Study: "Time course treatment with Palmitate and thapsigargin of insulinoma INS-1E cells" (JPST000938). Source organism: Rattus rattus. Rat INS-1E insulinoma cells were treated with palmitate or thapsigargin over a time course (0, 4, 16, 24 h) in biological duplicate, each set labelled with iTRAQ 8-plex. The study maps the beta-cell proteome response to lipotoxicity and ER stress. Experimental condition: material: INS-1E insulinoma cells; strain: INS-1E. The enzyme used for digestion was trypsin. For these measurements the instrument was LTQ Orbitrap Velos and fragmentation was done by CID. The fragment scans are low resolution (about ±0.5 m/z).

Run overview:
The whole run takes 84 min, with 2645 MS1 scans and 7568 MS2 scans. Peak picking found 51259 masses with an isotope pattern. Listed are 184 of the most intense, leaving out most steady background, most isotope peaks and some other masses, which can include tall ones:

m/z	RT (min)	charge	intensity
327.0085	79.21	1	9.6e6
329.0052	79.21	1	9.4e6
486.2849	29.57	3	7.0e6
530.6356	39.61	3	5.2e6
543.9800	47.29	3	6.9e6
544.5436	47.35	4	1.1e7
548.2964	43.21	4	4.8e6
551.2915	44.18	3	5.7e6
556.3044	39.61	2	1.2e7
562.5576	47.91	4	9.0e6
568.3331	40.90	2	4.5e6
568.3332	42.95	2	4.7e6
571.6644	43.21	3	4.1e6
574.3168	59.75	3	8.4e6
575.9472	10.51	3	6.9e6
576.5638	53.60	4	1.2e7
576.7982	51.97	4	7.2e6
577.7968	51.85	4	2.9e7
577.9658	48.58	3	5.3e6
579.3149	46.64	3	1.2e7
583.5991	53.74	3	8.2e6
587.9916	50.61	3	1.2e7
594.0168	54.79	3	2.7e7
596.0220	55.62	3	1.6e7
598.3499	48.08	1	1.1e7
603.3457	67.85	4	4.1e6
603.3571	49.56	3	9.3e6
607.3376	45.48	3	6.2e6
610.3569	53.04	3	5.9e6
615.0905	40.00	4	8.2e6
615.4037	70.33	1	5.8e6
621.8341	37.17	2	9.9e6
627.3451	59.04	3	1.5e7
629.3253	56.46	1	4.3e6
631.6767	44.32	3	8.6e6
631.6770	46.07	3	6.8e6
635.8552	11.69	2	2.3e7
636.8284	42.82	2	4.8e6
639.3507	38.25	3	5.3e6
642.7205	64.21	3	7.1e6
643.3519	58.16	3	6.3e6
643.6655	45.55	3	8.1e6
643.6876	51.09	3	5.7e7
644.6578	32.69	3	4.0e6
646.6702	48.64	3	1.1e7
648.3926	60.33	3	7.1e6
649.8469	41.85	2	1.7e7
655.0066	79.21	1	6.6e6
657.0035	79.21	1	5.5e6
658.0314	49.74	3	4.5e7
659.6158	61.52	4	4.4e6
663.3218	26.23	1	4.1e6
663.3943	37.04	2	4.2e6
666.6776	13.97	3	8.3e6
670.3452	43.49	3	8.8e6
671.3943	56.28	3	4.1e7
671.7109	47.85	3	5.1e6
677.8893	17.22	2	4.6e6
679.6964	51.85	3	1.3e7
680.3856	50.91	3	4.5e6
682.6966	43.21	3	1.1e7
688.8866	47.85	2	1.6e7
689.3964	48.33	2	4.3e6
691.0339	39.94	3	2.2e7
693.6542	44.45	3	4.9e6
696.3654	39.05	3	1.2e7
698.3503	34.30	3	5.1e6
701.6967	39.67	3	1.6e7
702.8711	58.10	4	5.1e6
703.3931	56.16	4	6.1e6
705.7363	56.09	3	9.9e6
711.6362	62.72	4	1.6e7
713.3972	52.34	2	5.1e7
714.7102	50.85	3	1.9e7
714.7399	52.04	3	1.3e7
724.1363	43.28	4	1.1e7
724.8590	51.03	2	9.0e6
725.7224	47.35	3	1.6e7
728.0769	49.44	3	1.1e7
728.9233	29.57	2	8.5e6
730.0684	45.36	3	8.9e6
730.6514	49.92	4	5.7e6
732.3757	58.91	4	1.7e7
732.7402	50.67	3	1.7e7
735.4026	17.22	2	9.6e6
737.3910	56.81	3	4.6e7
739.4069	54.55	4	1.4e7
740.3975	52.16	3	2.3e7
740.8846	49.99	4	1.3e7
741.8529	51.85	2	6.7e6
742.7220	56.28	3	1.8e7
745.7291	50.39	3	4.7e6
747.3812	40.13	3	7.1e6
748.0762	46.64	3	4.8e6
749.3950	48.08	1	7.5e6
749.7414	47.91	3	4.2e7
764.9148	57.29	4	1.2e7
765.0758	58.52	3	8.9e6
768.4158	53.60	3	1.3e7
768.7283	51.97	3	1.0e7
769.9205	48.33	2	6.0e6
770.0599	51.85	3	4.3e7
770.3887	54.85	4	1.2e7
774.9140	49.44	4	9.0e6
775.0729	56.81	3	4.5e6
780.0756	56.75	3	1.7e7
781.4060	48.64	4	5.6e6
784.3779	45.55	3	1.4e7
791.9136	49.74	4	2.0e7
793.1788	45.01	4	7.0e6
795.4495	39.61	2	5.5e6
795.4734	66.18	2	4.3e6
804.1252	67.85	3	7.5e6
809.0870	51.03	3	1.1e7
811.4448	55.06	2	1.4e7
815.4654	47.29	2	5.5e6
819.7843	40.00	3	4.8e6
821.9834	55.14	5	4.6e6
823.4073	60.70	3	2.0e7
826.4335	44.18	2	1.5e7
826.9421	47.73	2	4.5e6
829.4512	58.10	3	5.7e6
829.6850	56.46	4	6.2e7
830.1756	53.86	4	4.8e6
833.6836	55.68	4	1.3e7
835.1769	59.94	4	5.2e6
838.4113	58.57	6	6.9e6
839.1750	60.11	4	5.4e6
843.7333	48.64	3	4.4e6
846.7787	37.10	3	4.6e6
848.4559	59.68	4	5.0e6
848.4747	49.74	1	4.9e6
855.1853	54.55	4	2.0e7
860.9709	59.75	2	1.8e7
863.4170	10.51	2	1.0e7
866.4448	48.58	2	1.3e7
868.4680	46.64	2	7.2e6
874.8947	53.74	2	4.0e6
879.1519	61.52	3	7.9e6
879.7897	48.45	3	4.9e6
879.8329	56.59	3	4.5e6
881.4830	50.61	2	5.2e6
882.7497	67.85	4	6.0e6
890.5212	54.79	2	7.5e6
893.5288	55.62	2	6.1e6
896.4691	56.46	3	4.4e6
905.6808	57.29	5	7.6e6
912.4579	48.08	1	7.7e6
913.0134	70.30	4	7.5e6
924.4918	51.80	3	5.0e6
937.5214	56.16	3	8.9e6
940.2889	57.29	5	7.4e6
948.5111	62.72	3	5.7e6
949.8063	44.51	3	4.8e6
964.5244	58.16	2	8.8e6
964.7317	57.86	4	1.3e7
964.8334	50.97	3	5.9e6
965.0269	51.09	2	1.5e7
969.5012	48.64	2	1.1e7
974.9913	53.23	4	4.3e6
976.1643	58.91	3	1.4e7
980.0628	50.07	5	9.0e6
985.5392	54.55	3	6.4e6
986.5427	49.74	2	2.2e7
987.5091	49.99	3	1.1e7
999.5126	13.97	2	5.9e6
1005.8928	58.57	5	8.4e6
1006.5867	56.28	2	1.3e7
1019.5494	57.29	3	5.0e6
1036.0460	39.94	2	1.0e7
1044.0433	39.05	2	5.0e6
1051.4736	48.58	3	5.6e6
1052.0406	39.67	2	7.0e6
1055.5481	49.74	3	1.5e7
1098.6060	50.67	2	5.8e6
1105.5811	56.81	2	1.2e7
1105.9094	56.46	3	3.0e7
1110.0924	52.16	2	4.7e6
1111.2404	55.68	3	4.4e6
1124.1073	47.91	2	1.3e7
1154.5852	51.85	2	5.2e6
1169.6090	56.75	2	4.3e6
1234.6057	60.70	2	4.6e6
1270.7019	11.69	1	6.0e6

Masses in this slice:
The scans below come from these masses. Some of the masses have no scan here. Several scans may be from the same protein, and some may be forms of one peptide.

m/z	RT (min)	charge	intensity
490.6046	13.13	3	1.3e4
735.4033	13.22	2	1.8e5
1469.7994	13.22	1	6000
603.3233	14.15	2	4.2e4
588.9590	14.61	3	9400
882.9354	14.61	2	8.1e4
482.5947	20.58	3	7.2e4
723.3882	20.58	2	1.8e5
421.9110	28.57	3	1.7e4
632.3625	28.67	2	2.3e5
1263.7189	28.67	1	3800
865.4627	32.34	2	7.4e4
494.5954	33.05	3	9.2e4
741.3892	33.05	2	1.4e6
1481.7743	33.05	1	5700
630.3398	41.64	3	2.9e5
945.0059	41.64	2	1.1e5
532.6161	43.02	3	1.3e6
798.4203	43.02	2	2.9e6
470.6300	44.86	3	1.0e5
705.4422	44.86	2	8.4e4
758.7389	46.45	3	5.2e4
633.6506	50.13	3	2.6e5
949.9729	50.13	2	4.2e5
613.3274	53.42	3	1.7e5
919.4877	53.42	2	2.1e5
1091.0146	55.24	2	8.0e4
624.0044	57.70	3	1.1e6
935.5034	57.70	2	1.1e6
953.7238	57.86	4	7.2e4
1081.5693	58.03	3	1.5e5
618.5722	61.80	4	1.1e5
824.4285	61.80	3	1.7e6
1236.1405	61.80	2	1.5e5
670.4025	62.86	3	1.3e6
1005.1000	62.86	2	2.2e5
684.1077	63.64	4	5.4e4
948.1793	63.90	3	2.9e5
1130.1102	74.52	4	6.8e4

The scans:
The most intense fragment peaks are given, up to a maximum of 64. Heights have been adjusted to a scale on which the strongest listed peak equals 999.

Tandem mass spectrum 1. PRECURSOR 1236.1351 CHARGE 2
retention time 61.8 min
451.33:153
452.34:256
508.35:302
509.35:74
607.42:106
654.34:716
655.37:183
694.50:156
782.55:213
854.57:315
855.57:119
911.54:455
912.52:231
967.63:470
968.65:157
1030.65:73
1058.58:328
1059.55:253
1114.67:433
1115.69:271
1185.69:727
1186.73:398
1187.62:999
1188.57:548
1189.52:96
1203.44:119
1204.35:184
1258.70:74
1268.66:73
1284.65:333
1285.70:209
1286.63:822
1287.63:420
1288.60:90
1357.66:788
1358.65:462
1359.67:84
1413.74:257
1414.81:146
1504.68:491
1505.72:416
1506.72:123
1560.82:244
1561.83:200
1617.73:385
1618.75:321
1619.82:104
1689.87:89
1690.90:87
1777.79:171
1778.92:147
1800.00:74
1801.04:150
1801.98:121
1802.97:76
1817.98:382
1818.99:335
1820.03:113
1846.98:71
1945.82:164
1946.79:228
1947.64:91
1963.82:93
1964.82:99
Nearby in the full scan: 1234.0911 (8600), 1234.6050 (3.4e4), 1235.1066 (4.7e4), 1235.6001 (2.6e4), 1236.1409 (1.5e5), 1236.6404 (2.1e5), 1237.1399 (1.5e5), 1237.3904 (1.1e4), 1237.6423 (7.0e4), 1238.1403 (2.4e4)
Possible sequences:
* [+304.2054]-FSDQEFEVAFLC[+57.0215]SVGK[+304.2054], probability 99%
Protein: GDP-Man:Man(3)GlcNAc(2)-PP-Dol alpha-1,2-mannosyltransferase (Alg11, A6IW88, Rattus norvegicus)
Assigned peaks: 451.33 y1; 452.34 b1; 508.35 y2; 509.35 y2+i; 607.42 y3; 654.34 b3; 655.37 b3+i; 694.50 y4; 782.55 b4; 854.57 y5; 855.57 y5+i; 911.54 b5; 912.52 b5+i; 967.63 y6; 968.65 y6+i; 1030.65 a6; 1058.58 b6; 1059.55 b6+i; 1114.67 y7; 1115.69 y7+i; 1185.69 y8; 1186.73 y8+i; 1187.62 b7; 1188.57 b7+i; 1258.70 a8; 1268.66 b8-H2O; 1284.65 y9; 1285.70 y9+i; 1286.63 b8; 1287.63 b8+i; 1357.66 b9; 1358.65 b9+i; 1413.74 y10; 1414.81 y10+i; 1504.68 b10; 1505.72 b10+i; 1560.82 y11; 1561.83 y11+i; 1617.73 b11; 1618.75 b11+i; 1689.87 y12; 1690.90 y12+i; 1777.79 b12; 1778.92 b12+i; 1800.00 y13-H2O; 1801.04 y13-NH3; 1801.98 y13-NH3+i; 1817.98 y13; 1818.99 y13+i; 1846.98 b13-H2O

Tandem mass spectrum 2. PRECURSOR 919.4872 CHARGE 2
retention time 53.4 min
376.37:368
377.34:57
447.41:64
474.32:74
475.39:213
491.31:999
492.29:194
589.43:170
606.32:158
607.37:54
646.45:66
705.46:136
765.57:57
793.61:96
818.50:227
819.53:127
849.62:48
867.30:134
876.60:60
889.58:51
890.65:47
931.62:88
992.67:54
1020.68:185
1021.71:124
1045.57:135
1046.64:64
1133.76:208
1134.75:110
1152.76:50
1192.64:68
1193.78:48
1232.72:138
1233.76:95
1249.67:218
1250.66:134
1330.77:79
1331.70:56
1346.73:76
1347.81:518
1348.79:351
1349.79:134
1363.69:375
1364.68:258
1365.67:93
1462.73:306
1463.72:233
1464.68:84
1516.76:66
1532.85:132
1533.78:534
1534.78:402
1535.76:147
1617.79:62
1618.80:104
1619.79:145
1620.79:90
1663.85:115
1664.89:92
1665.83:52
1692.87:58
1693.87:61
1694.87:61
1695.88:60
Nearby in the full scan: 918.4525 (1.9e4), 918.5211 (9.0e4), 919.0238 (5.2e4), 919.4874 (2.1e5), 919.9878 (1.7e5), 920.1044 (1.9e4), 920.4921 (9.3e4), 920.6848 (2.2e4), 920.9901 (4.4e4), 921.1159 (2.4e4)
Possible sequences:
* [+304.2054]-AVNGFNILVDGGSDR, probability 99%
Protein: Microtubule-associated protein 1A (Map1a, P34926, Rattus norvegicus)
Assigned peaks: 376.37 b1; 447.41 a2; 474.32 y5-NH3; 475.39 b2; 491.31 y5; 492.29 y5+i; 589.43 b3; 606.32 y6; 607.37 y6+i; 646.45 b4; 705.46 y7; 765.57 a5; 793.61 b5; 818.50 y8; 819.53 y8+i; 889.58 b6-H2O; 931.62 y9; 992.67 a7; 1020.68 b7; 1021.71 b7+i; 1045.57 y10; 1046.64 y10+i; 1133.76 b8; 1134.75 b8+i; 1192.64 y11; 1193.78 y11+i; 1232.72 b9; 1233.76 b9+i; 1249.67 y12; 1250.66 y12+i; 1330.77 b10-NH3; 1331.70 b10-NH3+i; 1346.73 y13-NH3; 1347.81 b10; 1348.79 b10+i; 1363.69 y13; 1364.68 y13+i; 1462.73 y14; 1463.72 y14+i; 1663.85 b14; 1664.89 b14+i

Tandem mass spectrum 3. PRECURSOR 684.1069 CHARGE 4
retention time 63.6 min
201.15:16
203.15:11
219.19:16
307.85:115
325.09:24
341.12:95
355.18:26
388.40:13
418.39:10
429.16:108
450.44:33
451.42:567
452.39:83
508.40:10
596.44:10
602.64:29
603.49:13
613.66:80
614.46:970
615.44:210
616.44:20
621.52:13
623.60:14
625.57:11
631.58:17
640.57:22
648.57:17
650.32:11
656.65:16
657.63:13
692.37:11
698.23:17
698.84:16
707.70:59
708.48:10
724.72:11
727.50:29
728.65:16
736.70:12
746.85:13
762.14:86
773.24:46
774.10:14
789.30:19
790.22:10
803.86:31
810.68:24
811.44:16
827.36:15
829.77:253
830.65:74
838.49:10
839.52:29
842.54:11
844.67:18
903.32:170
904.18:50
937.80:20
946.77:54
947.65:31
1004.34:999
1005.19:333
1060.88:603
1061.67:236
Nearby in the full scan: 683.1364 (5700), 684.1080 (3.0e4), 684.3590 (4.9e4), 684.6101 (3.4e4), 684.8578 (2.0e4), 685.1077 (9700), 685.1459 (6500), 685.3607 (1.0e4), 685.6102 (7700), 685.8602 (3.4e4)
Possible sequences:
* [+42.0106]-M[+15.9949]IIYRDLISHDELFSDIYK[+304.2054], probability 99%
Protein: Translationally-controlled tumor protein (Tpt1, P63029, Rattus norvegicus)
Assigned peaks: 307.85 y2^2; 451.42 y1; 452.39 y1+i; 602.64 b14^3; 614.46 y2; 615.44 y2+i; 727.50 y3; 728.65 y3+i; 762.14 b18^3; 773.24 b12^2; 829.77 y11^2 or b13^2; 903.32 b14^2; 946.77 b15^2; 1004.34 b16^2; 1060.88 b17^2

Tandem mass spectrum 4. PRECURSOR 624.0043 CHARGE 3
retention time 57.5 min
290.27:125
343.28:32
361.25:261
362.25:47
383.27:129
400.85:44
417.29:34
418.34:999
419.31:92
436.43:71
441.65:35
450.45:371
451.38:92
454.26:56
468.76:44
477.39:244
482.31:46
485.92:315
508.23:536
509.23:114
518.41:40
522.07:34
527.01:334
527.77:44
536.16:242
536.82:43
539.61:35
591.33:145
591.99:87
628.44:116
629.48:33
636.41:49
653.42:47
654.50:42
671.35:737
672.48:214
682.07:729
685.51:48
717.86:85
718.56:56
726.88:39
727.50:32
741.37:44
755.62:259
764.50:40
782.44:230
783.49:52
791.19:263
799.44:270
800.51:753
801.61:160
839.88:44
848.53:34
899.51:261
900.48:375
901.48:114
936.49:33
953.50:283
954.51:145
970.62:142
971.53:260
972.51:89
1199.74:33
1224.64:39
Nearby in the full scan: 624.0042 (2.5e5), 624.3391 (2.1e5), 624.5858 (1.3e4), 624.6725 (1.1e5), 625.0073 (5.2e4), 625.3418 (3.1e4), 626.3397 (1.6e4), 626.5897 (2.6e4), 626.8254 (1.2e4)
Possible sequences:
* [+304.2054]-LPIGDVATQYFADR, probability 99%
Protein: T-complex protein 1 subunit eta (Cct7, A0A8I6AR12, Rattus norvegicus)
Assigned peaks: 290.27 y2; 361.25 y3; 362.25 y3+i; 418.34 b1; 419.31 b1+i; 450.45 b6^2 or y7^2; 485.92 b7^2; 508.23 y4; 509.23 y4+i; 536.16 y9^2 or b8^2; 591.33 b9-H2O^2; 628.44 b3; 629.48 b3+i; 653.42 y5-H2O; 671.35 y5; 672.48 y5+i; 682.07 b10^2; 685.51 b4; 717.86 y13-H2O^2; 726.88 y13^2; 755.62 b11^2; 791.19 b12^2; 799.44 y6; 800.51 b5; 801.61 b5+i; 848.53 b13^2; 899.51 b6; 900.48 y7; 901.48 y7+i; 953.50 y8-H2O; 954.51 y8-H2O+i; 970.62 b7; 971.53 y8; 972.51 y8+i; 1199.74 b9; 1224.64 y11-H2O

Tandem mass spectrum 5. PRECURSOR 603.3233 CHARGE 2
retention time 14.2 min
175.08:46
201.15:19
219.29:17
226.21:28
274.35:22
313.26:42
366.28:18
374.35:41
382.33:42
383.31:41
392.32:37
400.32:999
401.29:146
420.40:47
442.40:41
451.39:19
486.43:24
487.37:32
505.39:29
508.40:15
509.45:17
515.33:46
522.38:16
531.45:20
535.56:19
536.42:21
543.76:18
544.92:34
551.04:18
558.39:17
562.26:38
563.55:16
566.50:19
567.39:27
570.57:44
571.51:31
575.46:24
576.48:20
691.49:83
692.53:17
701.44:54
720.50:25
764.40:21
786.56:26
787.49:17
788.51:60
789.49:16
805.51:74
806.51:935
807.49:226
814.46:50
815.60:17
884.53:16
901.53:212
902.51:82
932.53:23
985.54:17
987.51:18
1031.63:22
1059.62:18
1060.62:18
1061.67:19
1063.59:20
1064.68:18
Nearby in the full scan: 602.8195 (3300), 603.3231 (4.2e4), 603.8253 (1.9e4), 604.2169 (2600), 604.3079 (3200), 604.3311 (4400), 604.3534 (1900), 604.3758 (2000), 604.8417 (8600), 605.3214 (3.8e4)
Possible sequences:
* [+304.2054]-SLGEDPQR, probability 99%
Protein: GTP cyclohydrolase 1 (Gch1, P22288, Rattus norvegicus)
Assigned peaks: 175.08 y1; 382.33 y3-H2O; 392.32 b1; 400.32 y3; 401.29 y3+i; 487.37 b2-H2O; 505.39 b2; 515.33 y4; 691.49 b4; 692.53 b4+i; 701.44 y6; 788.51 b5-H2O; 789.49 b5-H2O+i; 806.51 b5; 807.49 b5+i; 814.46 y7; 815.60 y7+i; 1031.63 b7

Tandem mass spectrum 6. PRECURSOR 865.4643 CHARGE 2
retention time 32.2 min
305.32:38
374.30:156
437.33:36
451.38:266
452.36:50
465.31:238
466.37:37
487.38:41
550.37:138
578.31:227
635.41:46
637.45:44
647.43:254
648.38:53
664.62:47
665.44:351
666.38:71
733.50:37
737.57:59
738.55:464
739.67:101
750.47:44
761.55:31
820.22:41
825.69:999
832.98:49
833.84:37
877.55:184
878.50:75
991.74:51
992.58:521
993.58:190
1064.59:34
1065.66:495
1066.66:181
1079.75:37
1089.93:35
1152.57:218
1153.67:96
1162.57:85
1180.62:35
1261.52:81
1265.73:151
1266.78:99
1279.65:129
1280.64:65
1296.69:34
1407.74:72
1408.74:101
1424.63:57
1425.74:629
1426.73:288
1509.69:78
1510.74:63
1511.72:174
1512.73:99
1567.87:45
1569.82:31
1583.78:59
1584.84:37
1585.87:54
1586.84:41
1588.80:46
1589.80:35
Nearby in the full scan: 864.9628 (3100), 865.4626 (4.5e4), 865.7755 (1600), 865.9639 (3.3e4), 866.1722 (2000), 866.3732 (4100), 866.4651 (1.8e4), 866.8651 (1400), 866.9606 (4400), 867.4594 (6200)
Possible sequences:
* [+304.2054]-C[+57.0215]LSPDDSTVK[+304.2054], probability 99%
Protein: Microtubule-associated protein 1A (Map1a, P34926, Rattus norvegicus)
Assigned peaks: 437.33 a1; 451.38 y1; 452.36 y1+i; 465.31 b1; 466.37 b1+i; 550.37 a2 or y2; 578.31 b2; 637.45 a3; 647.43 b3-H2O; 665.44 b3; 666.38 b3+i; 738.55 y4; 739.67 y4+i; 877.55 b5; 878.50 b5+i; 992.58 b6; 993.58 b6+i; 1065.66 y7; 1066.66 y7+i; 1152.57 y8; 1153.67 y8+i; 1162.57 b8-H2O; 1180.62 b8; 1261.52 b9-H2O; 1265.73 y9; 1266.78 y9+i; 1279.65 b9; 1280.64 b9+i

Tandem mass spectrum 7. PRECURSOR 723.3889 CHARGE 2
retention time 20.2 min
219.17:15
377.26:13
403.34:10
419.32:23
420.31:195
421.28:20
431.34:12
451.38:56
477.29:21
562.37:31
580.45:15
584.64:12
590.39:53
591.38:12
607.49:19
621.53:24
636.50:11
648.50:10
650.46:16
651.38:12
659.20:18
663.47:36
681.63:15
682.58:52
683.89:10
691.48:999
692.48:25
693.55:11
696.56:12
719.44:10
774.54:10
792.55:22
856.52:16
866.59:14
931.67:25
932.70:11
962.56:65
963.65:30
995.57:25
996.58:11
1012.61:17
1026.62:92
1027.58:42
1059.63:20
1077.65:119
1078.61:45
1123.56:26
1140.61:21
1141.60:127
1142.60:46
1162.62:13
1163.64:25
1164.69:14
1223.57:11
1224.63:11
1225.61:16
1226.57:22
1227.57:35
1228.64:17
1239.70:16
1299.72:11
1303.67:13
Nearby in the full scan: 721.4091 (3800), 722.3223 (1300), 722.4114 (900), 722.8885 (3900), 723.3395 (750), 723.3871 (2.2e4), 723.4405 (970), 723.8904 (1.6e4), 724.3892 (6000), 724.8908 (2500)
Possible sequences:
* [+304.2054]-DGLEM[+15.9949]EK[+304.2054], probability 90%
Protein: Translationally-controlled tumor protein (Tpt1, P63029, Rattus norvegicus)
Assigned peaks: 420.31 b1; 421.28 b1+i; 451.38 y1; 477.29 b2; 580.45 y2; 590.39 b3; 591.38 b3+i; 691.48 a4; 995.57 b6; 996.58 b6+i; 1026.62 y6; 1027.58 y6+i

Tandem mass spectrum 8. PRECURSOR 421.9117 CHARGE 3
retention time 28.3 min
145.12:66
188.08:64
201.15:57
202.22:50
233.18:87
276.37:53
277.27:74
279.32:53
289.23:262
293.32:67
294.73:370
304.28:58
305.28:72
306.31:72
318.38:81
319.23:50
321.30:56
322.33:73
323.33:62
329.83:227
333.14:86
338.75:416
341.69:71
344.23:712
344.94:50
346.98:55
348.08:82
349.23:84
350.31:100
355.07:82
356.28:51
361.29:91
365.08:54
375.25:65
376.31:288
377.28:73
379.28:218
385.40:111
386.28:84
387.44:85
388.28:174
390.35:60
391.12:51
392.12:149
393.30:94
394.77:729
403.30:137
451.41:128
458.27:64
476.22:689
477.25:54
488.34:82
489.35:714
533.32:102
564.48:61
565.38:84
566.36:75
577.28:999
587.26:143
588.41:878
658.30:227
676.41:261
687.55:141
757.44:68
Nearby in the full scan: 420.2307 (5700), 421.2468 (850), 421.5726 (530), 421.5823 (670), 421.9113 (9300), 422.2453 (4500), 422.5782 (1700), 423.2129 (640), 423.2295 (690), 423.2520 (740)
Possible sequences:
* [+304.2054]-AIVVTDGER, probability 99%
Protein: NADP-dependent malic enzyme (Me1, P13697, Rattus norvegicus)
Assigned peaks: 289.23 y5^2; 294.73 b3^2; 304.28 y2; 329.83 y6-H2O^2; 338.75 y6^2; 344.23 b4^2; 361.29 y3; 376.31 b1; 377.28 b1+i; 379.28 y7-H2O^2; 388.28 y7^2; 394.77 b5^2; 458.27 y4-H2O; 476.22 y4; 477.25 y4+i; 489.35 b2; 577.28 y5; 588.41 b3; 676.41 y6; 687.55 b4; 757.44 y7-H2O

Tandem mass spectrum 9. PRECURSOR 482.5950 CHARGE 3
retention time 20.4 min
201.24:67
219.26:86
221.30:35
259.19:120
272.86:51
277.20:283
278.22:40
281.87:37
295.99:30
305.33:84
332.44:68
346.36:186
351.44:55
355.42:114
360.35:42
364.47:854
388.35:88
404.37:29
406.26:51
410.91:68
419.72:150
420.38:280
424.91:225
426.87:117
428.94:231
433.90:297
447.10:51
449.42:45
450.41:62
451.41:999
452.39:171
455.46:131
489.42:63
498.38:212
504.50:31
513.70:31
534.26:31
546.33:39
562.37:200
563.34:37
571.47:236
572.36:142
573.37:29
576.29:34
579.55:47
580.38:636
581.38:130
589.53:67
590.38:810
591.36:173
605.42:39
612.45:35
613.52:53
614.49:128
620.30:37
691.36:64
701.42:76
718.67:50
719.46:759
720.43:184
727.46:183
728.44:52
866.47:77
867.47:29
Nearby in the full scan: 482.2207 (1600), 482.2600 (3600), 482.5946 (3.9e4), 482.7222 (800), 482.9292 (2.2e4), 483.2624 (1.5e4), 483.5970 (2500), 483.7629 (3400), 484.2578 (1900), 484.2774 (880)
The same neutral mass as scan 7, at another charge and at about the same time. Recurring here: that scan's b1, b3, y1 and y2.
Possible sequences:
* [+304.2054]-DGLEM[+15.9949]EK[+304.2054], probability 99%
Protein: Translationally-controlled tumor protein (Tpt1, P63029, Rattus norvegicus)
Assigned peaks: 360.35 b4^2; 364.47 y3^2; 420.38 b1; 424.91 b5-H2O^2; 428.94 y4^2; 433.90 b5^2; 449.42 a2; 451.41 y1; 452.39 y1+i; 498.38 b6^2; 562.37 a3 or y2-H2O; 580.38 y2; 581.38 y2+i; 590.38 b3; 591.36 b3+i; 701.42 b4-H2O; 719.46 b4; 720.43 b4+i; 727.46 y3; 728.44 y3+i; 866.47 b5; 867.47 b5+i

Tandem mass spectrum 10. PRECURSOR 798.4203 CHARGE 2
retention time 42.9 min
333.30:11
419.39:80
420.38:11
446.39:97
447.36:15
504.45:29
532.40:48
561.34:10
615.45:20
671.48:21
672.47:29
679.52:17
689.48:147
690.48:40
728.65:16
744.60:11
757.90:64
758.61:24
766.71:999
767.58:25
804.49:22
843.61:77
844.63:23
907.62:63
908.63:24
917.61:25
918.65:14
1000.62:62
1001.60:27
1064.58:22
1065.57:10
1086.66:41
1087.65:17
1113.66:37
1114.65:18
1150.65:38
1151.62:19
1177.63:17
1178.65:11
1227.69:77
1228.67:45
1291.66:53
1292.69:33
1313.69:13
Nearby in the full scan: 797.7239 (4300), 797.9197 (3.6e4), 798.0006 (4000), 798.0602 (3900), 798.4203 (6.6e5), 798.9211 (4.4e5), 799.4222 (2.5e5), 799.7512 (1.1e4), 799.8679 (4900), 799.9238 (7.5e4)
Possible sequences:
* [+304.2054]-NIM[+15.9949]LDQDITGR, probability 99%
Protein: Dystonin (Dst, A0A8I5ZQD4, Rattus norvegicus)
Assigned peaks: 333.30 y3; 419.39 b1; 420.38 b1+i; 446.39 y4; 447.36 y4+i; 504.45 a2; 532.40 b2; 671.48 y6-H2O; 672.47 y6-NH3; 679.52 b3; 689.48 y6; 690.48 y6+i; 804.49 y7; 907.62 b5; 908.63 b5+i; 917.61 y8; 918.65 y8+i; 1064.58 y9; 1065.57 y9+i; 1150.65 b7; 1151.62 b7+i

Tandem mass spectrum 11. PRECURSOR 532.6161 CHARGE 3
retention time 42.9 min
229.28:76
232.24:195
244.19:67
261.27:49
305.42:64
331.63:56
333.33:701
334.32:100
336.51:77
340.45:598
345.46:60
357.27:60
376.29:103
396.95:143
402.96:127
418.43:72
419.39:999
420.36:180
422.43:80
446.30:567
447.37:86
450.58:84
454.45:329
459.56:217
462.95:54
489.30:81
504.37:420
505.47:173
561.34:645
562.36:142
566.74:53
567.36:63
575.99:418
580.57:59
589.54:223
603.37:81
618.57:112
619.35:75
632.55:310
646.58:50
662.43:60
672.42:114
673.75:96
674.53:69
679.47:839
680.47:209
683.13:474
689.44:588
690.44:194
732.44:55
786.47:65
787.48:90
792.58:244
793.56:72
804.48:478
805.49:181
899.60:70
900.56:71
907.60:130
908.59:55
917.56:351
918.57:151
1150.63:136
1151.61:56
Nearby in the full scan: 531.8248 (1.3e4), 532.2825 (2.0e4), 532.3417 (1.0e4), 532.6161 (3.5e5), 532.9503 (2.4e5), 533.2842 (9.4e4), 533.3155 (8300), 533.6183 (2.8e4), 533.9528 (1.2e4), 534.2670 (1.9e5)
Same neutral mass as scan 10, at another charge and at about the same time. Shared peaks include that scan's b3, b5, b7, y3, y4, y6, y7 and y8.
Possible sequences:
* [+304.2054]-NIM[+15.9949]LDQDITGR, probability 99%
Protein: Dystonin (Dst, A0A8I5ZQD4, Rattus norvegicus)
Assigned peaks: 232.24 y2; 333.33 y3; 340.45 b3^2; 345.46 y6^2; 396.95 b4^2; 402.96 y7^2; 419.39 b1; 420.36 b1+i; 446.30 y4; 447.37 y4+i; 454.45 b5^2; 459.56 y8^2; 504.37 a2; 561.34 y5; 562.36 y5+i; 575.99 b7^2; 580.57 y10-H2O^2; 589.54 y10^2; 632.55 b8^2; 662.43 b3-NH3; 672.42 y6-NH3; 679.47 b3; 680.47 b3+i; 683.13 b9^2; 689.44 y6; 690.44 y6+i; 786.47 y7-H2O; 787.48 y7-NH3; 792.58 b4; 793.56 b4+i; 804.48 y7; 805.49 y7+i; 899.60 y8-H2O; 900.56 y8-NH3; 907.60 b5; 908.59 b5+i; 917.56 y8; 918.57 y8+i; 1150.63 b7; 1151.61 b7+i

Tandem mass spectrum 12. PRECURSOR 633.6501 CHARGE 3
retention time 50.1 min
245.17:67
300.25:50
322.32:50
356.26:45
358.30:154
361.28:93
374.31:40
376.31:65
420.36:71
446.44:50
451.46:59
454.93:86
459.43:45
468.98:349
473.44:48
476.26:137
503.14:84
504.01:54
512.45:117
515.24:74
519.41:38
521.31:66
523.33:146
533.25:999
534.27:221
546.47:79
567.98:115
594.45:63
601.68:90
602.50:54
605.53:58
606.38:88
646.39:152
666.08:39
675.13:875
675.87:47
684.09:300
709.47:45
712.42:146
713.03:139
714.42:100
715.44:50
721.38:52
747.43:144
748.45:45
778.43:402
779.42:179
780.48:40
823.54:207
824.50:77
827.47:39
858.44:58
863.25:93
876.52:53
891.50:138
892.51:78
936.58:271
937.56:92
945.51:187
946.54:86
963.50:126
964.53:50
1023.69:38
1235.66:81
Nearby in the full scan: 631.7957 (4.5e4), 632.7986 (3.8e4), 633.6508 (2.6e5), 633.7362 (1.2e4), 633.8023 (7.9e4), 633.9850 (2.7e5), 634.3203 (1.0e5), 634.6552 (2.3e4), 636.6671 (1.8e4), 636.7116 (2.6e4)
Possible sequences:
* [+304.2054]-W[+31.9898]VSNISETLGDGER, probability 90%
Protein: Dystonin (Dst, A0A8I5ZQD4, Rattus norvegicus)
Assigned peaks: 361.28 y3; 374.31 y7^2; 468.98 b5^2; 476.26 y4; 512.45 b6^2; 515.24 y5-H2O; 523.33 b1; 533.25 y5; 534.27 y5+i; 567.98 b7-H2O^2; 594.45 a2; 646.39 y6; 675.13 b9-H2O^2; 684.09 b9^2; 709.47 b3; 712.42 b10^2; 747.43 y7; 748.45 y7+i; 823.54 b4; 824.50 b4+i; 858.44 y8-H2O; 863.25 b13^2; 876.52 y8; 936.58 b5; 937.56 b5+i; 945.51 y9-H2O; 946.54 y9-H2O+i; 963.50 y9; 964.53 y9+i; 1023.69 b6; 1235.66 b8-H2O

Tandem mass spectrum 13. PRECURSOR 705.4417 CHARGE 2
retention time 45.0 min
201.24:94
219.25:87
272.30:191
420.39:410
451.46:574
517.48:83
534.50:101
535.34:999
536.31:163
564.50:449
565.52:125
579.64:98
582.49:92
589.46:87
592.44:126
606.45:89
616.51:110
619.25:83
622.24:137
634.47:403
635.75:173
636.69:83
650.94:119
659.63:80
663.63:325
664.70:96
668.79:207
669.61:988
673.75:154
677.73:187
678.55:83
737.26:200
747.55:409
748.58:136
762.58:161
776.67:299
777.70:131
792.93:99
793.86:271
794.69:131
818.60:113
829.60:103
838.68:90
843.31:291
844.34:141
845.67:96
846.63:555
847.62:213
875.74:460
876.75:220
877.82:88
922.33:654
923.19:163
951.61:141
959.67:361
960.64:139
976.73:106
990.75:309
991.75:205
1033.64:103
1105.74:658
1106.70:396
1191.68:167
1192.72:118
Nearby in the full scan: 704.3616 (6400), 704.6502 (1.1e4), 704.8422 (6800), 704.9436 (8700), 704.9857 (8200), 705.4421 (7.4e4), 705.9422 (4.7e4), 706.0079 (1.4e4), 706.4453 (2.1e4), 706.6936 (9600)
Possible sequences:
* [+304.2054]-DDVLVIK[+304.2054], probability 99%
Protein: Translation initiation factor IF-2, mitochondrial (Mtif2, A0ABZ3NN93, Rattus norvegicus)
Assigned peaks: 420.39 b1; 451.46 y1; 535.34 b2; 536.31 b2+i; 564.50 y2; 565.52 y2+i; 606.45 a3; 616.51 b3-H2O; 634.47 b3; 663.63 y3; 664.70 y3+i; 747.55 b4; 748.58 b4+i; 776.67 y4; 777.70 y4+i; 818.60 a5; 846.63 b5; 847.62 b5+i; 875.74 y5; 876.75 y5+i; 959.67 b6; 960.64 b6+i; 990.75 y6; 991.75 y6+i

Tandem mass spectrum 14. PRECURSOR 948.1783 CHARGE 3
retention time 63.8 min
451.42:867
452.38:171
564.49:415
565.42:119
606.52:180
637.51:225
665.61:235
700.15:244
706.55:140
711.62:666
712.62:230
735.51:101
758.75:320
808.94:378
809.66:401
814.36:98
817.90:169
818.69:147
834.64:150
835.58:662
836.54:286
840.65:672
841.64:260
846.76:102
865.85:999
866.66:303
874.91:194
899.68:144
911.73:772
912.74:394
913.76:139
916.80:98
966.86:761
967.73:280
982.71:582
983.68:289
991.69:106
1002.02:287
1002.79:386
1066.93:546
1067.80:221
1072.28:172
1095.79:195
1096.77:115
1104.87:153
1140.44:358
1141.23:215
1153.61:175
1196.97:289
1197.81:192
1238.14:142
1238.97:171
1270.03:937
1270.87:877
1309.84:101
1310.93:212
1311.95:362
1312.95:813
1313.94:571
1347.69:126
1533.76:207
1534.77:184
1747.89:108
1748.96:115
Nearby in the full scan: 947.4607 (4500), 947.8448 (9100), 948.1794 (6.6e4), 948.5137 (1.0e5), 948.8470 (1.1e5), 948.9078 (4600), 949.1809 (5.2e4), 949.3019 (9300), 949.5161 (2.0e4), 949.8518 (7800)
Possible sequences:
* [+304.2054]-SQDAEVGDGT[-18.0106]TSVTLLAAEFLK[+304.2054], probability 30%
* [+304.2054]-SQDAEVGDGTT[-18.0106]SVTLLAAEFLK[+304.2054], probability 30%
* [+304.2054]-SQDAEVGD[-18.0106]GTTSVTLLAAEFLK[+304.2054], probability 15%
* [+304.2054]-SQDAEVGDGTTS[-18.0106]VTLLAAEFLK[+304.2054], probability 10%
The fragments leave the site open.
Protein: T-complex protein 1 subunit eta (Cct7, A0A8I6AR12, Rattus norvegicus)
Assigned peaks, taking the likeliest candidate: 451.42 y1; 452.38 y1+i; 564.49 y2; 565.42 y2+i; 665.61 b11-H2O^2; 706.55 b4; 711.62 y3; 712.62 y3+i; 758.75 b13-H2O^2; 808.94 b14-H2O^2; 817.90 b14^2; 835.58 b5; 836.54 b5+i; 840.65 y4; 841.64 y4+i; 865.85 b15-H2O^2; 874.91 b15^2; 911.73 y5; 912.74 y5+i; 966.86 b17^2; 982.71 y6; 983.68 y6+i; 991.69 b7; 1002.02 b18^2; 1066.93 b19^2; 1095.79 y7; 1096.77 y7+i; 1104.87 y19^2; 1140.44 b20^2; 1196.97 b21^2; 1309.84 y9; 1347.69 b11; 1533.76 b13; 1534.77 b13+i; 1747.89 b15; 1748.96 b15+i

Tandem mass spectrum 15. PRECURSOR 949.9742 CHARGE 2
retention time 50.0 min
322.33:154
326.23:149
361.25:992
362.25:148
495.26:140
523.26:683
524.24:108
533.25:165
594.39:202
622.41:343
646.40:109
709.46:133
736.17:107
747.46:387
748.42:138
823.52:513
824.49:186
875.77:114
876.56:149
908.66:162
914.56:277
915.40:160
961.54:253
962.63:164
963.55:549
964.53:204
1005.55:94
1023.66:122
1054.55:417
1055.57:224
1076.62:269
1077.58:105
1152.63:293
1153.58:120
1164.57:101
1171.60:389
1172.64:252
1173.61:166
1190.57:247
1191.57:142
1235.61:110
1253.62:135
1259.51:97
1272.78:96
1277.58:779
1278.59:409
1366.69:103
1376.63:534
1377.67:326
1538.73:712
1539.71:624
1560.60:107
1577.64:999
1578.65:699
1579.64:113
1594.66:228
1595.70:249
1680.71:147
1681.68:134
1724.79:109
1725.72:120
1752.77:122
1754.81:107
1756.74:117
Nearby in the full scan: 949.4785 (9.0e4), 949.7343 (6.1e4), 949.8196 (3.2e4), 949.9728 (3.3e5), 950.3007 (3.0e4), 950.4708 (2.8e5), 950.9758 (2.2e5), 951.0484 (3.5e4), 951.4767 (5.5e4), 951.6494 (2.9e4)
The same neutral mass as scan 12, at another charge and at about the same time. The peaks in common include scan 12's b4, b6, y3, y5, y6, y7, y8 and y9.
Possible sequences:
* [+304.2054]-W[+31.9898]VSNISETLGDGER, probability 90%
Protein: Dystonin (Dst, A0A8I5ZQD4, Rattus norvegicus)
Assigned peaks: 361.25 y3; 362.25 y3+i; 495.26 a1; 523.26 b1; 524.24 b1+i; 533.25 y5; 594.39 a2; 622.41 b2; 646.40 y6; 709.46 b3; 747.46 y7; 748.42 y7+i; 823.52 b4; 824.49 b4+i; 876.56 y8; 908.66 a5; 963.55 y9; 964.53 y9+i; 1005.55 b6-H2O; 1023.66 b6; 1076.62 y10; 1077.58 y10+i; 1152.63 b7; 1153.58 b7+i; 1190.57 y11; 1191.57 y11+i; 1235.61 b8-H2O; 1253.62 b8; 1277.58 y12; 1278.59 y12+i; 1366.69 b9; 1376.63 y13; 1377.67 y13+i; 1538.73 b11; 1539.71 b11+i; 1595.70 b12; 1724.79 b13; 1725.72 b13+i

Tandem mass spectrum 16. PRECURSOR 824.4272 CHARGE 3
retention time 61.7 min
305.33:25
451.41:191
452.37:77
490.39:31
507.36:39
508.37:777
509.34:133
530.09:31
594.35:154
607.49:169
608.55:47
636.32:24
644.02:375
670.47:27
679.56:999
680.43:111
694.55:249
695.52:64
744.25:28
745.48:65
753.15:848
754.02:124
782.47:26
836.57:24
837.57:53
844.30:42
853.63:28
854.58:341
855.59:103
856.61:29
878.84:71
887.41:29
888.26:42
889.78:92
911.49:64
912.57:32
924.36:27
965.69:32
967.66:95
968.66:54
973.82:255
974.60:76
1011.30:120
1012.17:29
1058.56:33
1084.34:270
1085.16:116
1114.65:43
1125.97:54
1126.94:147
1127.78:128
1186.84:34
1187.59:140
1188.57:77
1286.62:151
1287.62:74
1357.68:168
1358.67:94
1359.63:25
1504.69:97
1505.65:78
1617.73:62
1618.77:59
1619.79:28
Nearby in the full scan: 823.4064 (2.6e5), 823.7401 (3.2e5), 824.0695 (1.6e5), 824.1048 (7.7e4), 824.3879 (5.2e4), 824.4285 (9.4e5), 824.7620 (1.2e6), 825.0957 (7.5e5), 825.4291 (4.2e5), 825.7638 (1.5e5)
Same neutral mass as scan 1, in a different charge state and at about the same time. Shared peaks include that scan's b11, y1, y2, y3, y4, y5, y6 and y7.
Possible sequences:
* [+304.2054]-FSDQEFEVAFLC[+57.0215]SVGK[+304.2054], probability 99%
Protein: GDP-Man:Man(3)GlcNAc(2)-PP-Dol alpha-1,2-mannosyltransferase (Alg11, A6IW88, Rattus norvegicus)
Assigned peaks: 451.41 y1; 452.37 b1; 490.39 y2-H2O; 508.37 y2; 509.34 y2+i; 594.35 b7^2; 607.49 y3; 608.55 y3+i; 636.32 b3-H2O; 644.02 b8^2; 670.47 b9-H2O^2; 679.56 b9^2; 694.55 y4; 695.52 y4+i; 753.15 b10^2; 782.47 b4; 854.58 y5; 855.59 y5+i; 889.78 b12^2; 911.49 b5; 912.57 b5+i; 967.66 y6; 968.66 y6+i; 973.82 b14-H2O^2; 1011.30 b15^2; 1058.56 b6; 1114.65 y7; 1187.59 b7; 1188.57 b7+i; 1286.62 b8; 1287.62 b8+i; 1357.68 b9; 1358.67 b9+i; 1504.69 b10; 1505.65 b10+i; 1617.73 b11; 1618.77 b11+i

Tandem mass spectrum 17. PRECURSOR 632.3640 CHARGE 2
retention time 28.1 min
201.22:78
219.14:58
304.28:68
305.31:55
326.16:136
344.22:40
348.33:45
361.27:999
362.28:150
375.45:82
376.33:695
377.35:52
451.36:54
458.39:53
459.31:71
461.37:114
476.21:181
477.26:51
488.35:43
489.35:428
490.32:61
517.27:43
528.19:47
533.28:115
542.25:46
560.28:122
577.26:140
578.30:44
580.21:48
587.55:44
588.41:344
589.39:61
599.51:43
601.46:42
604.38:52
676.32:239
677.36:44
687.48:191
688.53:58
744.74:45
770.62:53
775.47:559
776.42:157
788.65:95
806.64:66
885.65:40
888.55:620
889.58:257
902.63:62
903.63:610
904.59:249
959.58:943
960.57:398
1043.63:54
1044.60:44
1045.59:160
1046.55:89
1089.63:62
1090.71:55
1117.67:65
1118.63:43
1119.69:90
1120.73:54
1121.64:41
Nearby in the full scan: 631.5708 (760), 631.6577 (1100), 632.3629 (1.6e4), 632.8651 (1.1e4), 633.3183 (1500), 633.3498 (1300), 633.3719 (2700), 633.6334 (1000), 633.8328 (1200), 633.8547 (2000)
Same neutral mass as scan 8, in a different charge state and at about the same time. The peaks in common include that scan's b2, b3, b4, y2, y3, y4, y5 and y6.
Possible sequences:
* [+304.2054]-AIVVTDGER, probability 99%
Protein: NADP-dependent malic enzyme (Me1, P13697, Rattus norvegicus)
Assigned peaks: 304.28 y2; 344.22 y3-NH3; 348.33 a1; 361.27 y3; 362.28 y3+i; 376.33 b1; 377.35 b1+i; 461.37 a2; 476.21 y4; 477.26 y4+i; 489.35 b2; 490.32 b2+i; 560.28 y5-NH3 or a3; 577.26 y5; 578.30 y5+i; 588.41 b3; 589.39 b3+i; 676.32 y6; 677.36 y6+i; 687.48 b4; 688.53 b4+i; 770.62 b5-H2O; 775.47 y7; 776.42 y7+i; 788.65 b5; 885.65 b6-H2O; 888.55 y8; 889.58 y8+i; 903.63 b6; 904.59 b6+i; 1089.63 b8

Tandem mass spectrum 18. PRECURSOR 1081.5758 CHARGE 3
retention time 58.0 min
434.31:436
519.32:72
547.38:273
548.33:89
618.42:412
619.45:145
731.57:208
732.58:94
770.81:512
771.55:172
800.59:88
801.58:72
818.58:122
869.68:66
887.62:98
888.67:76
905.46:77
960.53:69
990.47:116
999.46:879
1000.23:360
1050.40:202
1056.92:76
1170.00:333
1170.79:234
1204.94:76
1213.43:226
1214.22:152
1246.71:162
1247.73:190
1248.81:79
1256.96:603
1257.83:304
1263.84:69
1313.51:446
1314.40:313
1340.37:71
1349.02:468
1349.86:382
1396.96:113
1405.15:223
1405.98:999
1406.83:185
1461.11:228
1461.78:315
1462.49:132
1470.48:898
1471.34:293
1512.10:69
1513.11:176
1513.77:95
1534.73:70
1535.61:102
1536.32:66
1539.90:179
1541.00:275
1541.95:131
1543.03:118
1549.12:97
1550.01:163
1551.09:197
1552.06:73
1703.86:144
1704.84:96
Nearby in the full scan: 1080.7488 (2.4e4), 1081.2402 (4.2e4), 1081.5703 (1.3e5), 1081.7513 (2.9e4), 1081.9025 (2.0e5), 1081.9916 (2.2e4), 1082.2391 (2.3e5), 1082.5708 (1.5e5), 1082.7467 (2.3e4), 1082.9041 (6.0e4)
Possible sequences:
* [+304.2054]-ELALSSPEDLTQDFEELK[+304.2054]REER, probability 90%
Protein: Microtubule-associated protein 1A (Map1a, P34926, Rattus norvegicus)
Assigned peaks: 434.31 b1; 519.32 a2; 547.38 b2; 548.33 b2+i; 618.42 b3; 619.45 b3+i; 731.57 b4; 732.58 b4+i; 770.81 y9^2; 800.59 b5-H2O; 818.58 b5; 887.62 b6-H2O; 905.46 b6; 999.46 y13^2; 1056.92 y14^2; 1170.00 y16^2; 1213.43 y17^2; 1246.71 b9; 1247.73 y18-H2O^2; 1256.96 y18^2; 1263.84 y7; 1313.51 y19^2; 1349.02 y20^2; 1396.96 b19-H2O^2 or y21-NH3^2; 1405.15 y21^2; 1405.98 b19^2; 1470.48 b20^2; 1534.73 b21^2; 1539.90 y9; 1703.86 b13; 1704.84 b13+i

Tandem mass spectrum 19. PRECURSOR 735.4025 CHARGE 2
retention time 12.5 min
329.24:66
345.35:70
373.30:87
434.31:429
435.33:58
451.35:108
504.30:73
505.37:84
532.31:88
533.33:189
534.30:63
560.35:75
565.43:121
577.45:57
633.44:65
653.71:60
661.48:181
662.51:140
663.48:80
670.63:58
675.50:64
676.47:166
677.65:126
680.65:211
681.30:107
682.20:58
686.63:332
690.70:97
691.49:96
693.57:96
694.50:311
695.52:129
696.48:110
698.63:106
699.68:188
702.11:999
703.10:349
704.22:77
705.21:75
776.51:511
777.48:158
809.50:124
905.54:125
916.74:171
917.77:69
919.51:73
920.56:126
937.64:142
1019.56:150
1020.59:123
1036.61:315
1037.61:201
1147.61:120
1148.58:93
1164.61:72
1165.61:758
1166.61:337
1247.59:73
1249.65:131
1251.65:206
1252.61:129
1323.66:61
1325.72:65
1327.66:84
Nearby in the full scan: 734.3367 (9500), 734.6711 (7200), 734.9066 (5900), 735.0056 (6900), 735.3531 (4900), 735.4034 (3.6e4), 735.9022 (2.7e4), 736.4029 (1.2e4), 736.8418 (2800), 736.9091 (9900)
Possible sequences:
* [+304.2054]-EVQDENK[+304.2054], probability 99%
Protein: Kinectin 1 (Ktn1, A0A8I6A4W2, Rattus norvegicus)
Assigned peaks: 434.31 b1; 435.33 b1+i; 451.35 y1; 505.37 a2; 533.33 b2; 534.30 b2+i; 565.43 y2; 633.44 a3; 661.48 b3; 676.47 y3-H2O; 694.50 y3; 695.52 y3+i; 776.51 b4; 777.48 b4+i; 809.50 y4; 905.54 b5; 919.51 y5-H2O; 920.56 y5-NH3; 937.64 y5; 1019.56 b6; 1020.59 b6+i; 1036.61 y6; 1037.61 y6+i

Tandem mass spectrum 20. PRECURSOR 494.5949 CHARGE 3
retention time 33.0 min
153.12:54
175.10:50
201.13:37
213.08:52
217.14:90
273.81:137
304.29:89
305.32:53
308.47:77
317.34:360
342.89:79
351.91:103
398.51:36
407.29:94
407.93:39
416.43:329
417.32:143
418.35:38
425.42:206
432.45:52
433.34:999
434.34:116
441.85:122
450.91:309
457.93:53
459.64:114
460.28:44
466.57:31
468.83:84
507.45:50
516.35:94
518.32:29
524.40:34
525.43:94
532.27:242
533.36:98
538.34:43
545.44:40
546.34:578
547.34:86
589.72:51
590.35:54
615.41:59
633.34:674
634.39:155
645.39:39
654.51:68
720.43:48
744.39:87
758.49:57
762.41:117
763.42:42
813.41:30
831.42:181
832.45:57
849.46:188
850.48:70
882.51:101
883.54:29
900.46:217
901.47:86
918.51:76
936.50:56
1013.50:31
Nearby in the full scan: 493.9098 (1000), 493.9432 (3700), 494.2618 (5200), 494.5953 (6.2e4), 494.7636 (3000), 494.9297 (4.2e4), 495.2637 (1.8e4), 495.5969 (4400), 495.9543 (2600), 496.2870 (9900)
Possible sequences:
* [+304.2054]-QLSSETDLER, probability 99%
Protein: Wolframin ER transmembrane glycoprotein (Wfs1, E9PT53, Rattus norvegicus)
Assigned peaks: 175.10 y1; 217.14 b1^2; 273.81 b2^2; 304.29 y2; 317.34 y5^2; 416.43 b5-H2O^2 or y7-H2O^2; 425.42 y7^2 or b5^2; 433.34 b1; 434.34 b1+i; 468.83 y8^2; 516.35 y9-H2O^2; 518.32 a2; 524.40 b7-H2O^2; 525.43 y9^2; 532.27 y4; 546.34 b2; 547.34 b2+i; 633.34 y5; 634.39 y5+i; 645.39 b9-H2O^2; 654.51 b9^2; 720.43 b4; 744.39 y6-H2O; 762.41 y6; 763.42 y6+i; 831.42 b5-H2O or y7-H2O; 849.46 y7 or b5; 936.50 y8

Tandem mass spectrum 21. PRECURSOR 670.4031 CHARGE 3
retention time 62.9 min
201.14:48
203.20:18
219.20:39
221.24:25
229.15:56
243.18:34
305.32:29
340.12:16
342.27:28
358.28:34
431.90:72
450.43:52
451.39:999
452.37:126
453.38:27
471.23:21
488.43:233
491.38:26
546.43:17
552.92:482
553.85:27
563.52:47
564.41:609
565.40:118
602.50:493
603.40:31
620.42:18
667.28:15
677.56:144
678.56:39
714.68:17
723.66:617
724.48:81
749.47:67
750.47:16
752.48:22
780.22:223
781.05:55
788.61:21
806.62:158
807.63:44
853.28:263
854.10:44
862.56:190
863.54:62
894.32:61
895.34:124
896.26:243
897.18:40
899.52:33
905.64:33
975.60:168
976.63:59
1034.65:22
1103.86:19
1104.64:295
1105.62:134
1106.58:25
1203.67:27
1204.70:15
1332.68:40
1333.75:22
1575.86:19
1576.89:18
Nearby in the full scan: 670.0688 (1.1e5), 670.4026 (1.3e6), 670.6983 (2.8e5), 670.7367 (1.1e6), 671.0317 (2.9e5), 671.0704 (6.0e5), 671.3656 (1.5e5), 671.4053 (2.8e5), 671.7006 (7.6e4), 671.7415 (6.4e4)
Possible sequences:
* [+304.2054]-SVEELLEVELLK[+304.2054], probability 99%
Protein: Kinectin 1 (Ktn1, A0A8I6A4W2, Rattus norvegicus)
Assigned peaks: 451.39 y1; 452.37 y1+i; 488.43 b6^2; 491.38 b2; 546.43 y2-H2O; 552.92 b7^2; 564.41 y2; 565.40 y2+i; 602.50 b8^2; 620.42 b3; 677.56 y3; 678.56 y3+i; 723.66 b10^2; 749.47 b4; 750.47 b4+i; 780.22 b11^2; 788.61 y4-H2O; 806.62 y4; 807.63 y4+i; 862.56 b5; 863.54 b5+i; 905.64 y5; 975.60 b6; 976.63 b6+i; 1034.65 y6; 1104.64 b7; 1105.62 b7+i; 1203.67 b8; 1204.70 b8+i; 1332.68 b9; 1333.75 b9+i

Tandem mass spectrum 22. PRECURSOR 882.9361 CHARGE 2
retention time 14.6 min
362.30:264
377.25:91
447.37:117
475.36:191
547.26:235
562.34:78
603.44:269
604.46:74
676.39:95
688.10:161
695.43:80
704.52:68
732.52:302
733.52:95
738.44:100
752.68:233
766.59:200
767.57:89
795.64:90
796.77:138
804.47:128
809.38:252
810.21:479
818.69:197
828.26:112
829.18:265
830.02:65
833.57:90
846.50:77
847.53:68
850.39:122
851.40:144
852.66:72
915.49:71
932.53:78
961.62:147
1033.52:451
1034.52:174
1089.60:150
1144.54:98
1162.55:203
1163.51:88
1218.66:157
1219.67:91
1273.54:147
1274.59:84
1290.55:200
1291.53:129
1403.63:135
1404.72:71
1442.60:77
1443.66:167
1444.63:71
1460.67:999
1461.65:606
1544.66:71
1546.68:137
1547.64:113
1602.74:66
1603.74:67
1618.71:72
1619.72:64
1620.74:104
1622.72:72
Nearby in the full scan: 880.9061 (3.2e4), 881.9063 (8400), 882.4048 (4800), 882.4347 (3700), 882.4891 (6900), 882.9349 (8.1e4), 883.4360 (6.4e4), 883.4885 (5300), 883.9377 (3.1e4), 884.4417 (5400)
Possible sequences:
* [+304.2054]-GLQETQQERENE, probability 99%
Protein: Neurosecretory protein VGF (Vgf, P20156, Rattus norvegicus)
Assigned peaks: 362.30 b1; 447.37 a2; 475.36 b2; 547.26 y4; 603.44 b3; 604.46 b3+i; 676.39 y5; 688.10 b9^2; 704.52 a4; 732.52 b4; 733.52 b4+i; 752.68 b10^2; 804.47 y6; 833.57 b5; 915.49 y7-NH3; 932.53 y7; 961.62 b6; 1033.52 y8; 1034.52 y8+i; 1089.60 b7; 1144.54 y9-H2O; 1162.55 y9; 1163.51 y9+i; 1218.66 b8; 1219.67 b8+i; 1273.54 y10-NH3; 1274.59 y10-NH3+i; 1290.55 y10; 1291.53 y10+i; 1403.63 y11; 1404.72 y11+i

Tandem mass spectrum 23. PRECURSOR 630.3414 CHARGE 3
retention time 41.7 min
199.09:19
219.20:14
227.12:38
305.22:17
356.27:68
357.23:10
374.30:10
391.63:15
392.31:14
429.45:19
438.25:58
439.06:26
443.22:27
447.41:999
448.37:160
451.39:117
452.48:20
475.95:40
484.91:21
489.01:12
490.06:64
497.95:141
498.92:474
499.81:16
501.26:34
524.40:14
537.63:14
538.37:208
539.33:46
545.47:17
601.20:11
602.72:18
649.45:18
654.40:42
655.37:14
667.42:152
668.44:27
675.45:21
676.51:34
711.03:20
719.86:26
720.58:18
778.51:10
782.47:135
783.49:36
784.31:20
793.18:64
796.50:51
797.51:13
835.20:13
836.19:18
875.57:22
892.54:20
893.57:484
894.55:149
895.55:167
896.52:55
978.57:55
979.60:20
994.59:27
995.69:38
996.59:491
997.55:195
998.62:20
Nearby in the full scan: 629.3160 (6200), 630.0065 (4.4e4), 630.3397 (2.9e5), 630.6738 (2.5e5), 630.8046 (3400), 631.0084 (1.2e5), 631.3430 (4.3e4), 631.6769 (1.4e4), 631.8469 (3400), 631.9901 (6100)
Possible sequences:
* [+304.2054]-SFDQLTPEESK[+304.2054], probability 99%
Protein: Calumenin (Calu, A6IEC6, Rattus norvegicus)
Assigned peaks: 438.25 y5-H2O^2; 447.41 y5^2; 451.39 y1; 452.48 y1+i; 497.95 y6^2; 498.92 b6^2; 538.37 y2; 654.40 b3; 655.37 b3+i; 667.42 y3; 668.44 y3+i; 711.03 b10-H2O^2; 719.86 b10^2; 782.47 b4; 783.49 b4+i; 796.50 y4; 797.51 y4+i; 875.57 y5-H2O; 893.57 y5; 894.55 y5+i; 895.55 b5; 896.52 b5+i; 978.57 b6-H2O; 994.59 y6; 996.59 b6; 997.55 b6+i

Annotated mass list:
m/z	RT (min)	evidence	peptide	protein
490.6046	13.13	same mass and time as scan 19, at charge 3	[+304.2054]-EVQDENK[+304.2054]	Ktn1
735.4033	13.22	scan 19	[+304.2054]-EVQDENK[+304.2054]	Ktn1
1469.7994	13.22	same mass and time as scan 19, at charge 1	[+304.2054]-EVQDENK[+304.2054]	Ktn1
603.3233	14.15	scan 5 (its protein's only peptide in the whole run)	[+304.2054]-SLGEDPQR	Gch1 (rests on one peptide)
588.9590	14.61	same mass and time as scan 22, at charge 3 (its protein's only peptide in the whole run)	[+304.2054]-GLQETQQERENE	Vgf (rests on one peptide)
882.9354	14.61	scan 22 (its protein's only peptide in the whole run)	[+304.2054]-GLQETQQERENE	Vgf (rests on one peptide)
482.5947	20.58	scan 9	[+304.2054]-DGLEM[+15.9949]EK[+304.2054]	Tpt1
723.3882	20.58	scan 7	[+304.2054]-DGLEM[+15.9949]EK[+304.2054]	Tpt1
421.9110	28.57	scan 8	[+304.2054]-AIVVTDGER	Me1
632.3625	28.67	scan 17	[+304.2054]-AIVVTDGER	Me1
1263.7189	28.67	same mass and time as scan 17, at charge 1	[+304.2054]-AIVVTDGER	Me1
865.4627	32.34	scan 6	[+304.2054]-C[+57.0215]LSPDDSTVK[+304.2054]	Map1a
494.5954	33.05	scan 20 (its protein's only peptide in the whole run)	[+304.2054]-QLSSETDLER	Wfs1 (rests on one peptide)
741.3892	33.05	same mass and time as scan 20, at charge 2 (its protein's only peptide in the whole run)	[+304.2054]-QLSSETDLER	Wfs1 (rests on one peptide)
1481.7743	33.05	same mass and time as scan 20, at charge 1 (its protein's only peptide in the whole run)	[+304.2054]-QLSSETDLER	Wfs1 (rests on one peptide)
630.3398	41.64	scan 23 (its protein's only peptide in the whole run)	[+304.2054]-SFDQLTPEESK[+304.2054]	Calu (rests on one peptide)
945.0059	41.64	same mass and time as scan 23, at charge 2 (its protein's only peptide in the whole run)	[+304.2054]-SFDQLTPEESK[+304.2054]	Calu (rests on one peptide)
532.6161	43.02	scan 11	[+304.2054]-NIM[+15.9949]LDQDITGR	Dst
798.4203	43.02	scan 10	[+304.2054]-NIM[+15.9949]LDQDITGR	Dst
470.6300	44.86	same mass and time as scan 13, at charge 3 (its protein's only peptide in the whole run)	[+304.2054]-DDVLVIK[+304.2054]	Mtif2 (rests on one peptide)
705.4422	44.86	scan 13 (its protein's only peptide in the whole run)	[+304.2054]-DDVLVIK[+304.2054]	Mtif2 (rests on one peptide)
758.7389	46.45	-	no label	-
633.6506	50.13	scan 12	[+304.2054]-W[+31.9898]VSNISETLGDGER	Dst
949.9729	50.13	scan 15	[+304.2054]-W[+31.9898]VSNISETLGDGER	Dst
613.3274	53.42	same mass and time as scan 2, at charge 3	[+304.2054]-AVNGFNILVDGGSDR	Map1a
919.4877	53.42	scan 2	[+304.2054]-AVNGFNILVDGGSDR	Map1a
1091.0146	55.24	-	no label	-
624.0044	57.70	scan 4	[+304.2054]-LPIGDVATQYFADR	Cct7
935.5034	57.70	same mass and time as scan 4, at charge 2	[+304.2054]-LPIGDVATQYFADR	Cct7
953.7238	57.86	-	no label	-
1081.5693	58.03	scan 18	[+304.2054]-ELALSSPEDLTQDFEELK[+304.2054]REER	Map1a
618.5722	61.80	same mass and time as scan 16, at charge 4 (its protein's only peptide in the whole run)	[+304.2054]-FSDQEFEVAFLC[+57.0215]SVGK[+304.2054]	Alg11 (rests on one peptide)
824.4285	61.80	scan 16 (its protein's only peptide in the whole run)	[+304.2054]-FSDQEFEVAFLC[+57.0215]SVGK[+304.2054]	Alg11 (rests on one peptide)
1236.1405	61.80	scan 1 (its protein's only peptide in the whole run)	[+304.2054]-FSDQEFEVAFLC[+57.0215]SVGK[+304.2054]	Alg11 (rests on one peptide)
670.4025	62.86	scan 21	[+304.2054]-SVEELLEVELLK[+304.2054]	Ktn1
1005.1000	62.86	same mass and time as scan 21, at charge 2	[+304.2054]-SVEELLEVELLK[+304.2054]	Ktn1
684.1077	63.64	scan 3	[+42.0106]-M[+15.9949]IIYRDLISHDELFSDIYK[+304.2054]	Tpt1
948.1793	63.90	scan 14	[+304.2054]-SQDAEVGDGT[-18.0106]TSVTLLAAEFLK[+304.2054] (site uncertain)	Cct7
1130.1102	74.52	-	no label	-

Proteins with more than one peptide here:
- Scans 2, 6 and 18: 3 peptides of Microtubule-associated protein 1A (Map1a, P34926, Rattus norvegicus). These scans cover residues 54-68, 522-543 and 978-987 of its 2774 residues.
- Scans 3, 7 and 9: 2 peptides of Translationally-controlled tumor protein (Tpt1, P63029, Rattus norvegicus). These scans cover residues 1-19 and 165-171 of its 172 residues.
- Scans 4 and 14: 2 peptides of T-complex protein 1 subunit eta (Cct7, A0A8I6AR12, Rattus norvegicus). These scans cover residues 85-106 and 293-306 of its 544 residues.
- Scans 10, 11, 12 and 15: 2 peptides of Dystonin (Dst, A0A8I5ZQD4, Rattus norvegicus). These scans cover residues 1629-1642 and 4293-4303 of its 7701 residues.
- Scans 19 and 21: 2 peptides of Kinectin 1 (Ktn1, A0A8I6A4W2, Rattus norvegicus). These scans cover residues 814-825 and 940-946 of its 1325 residues.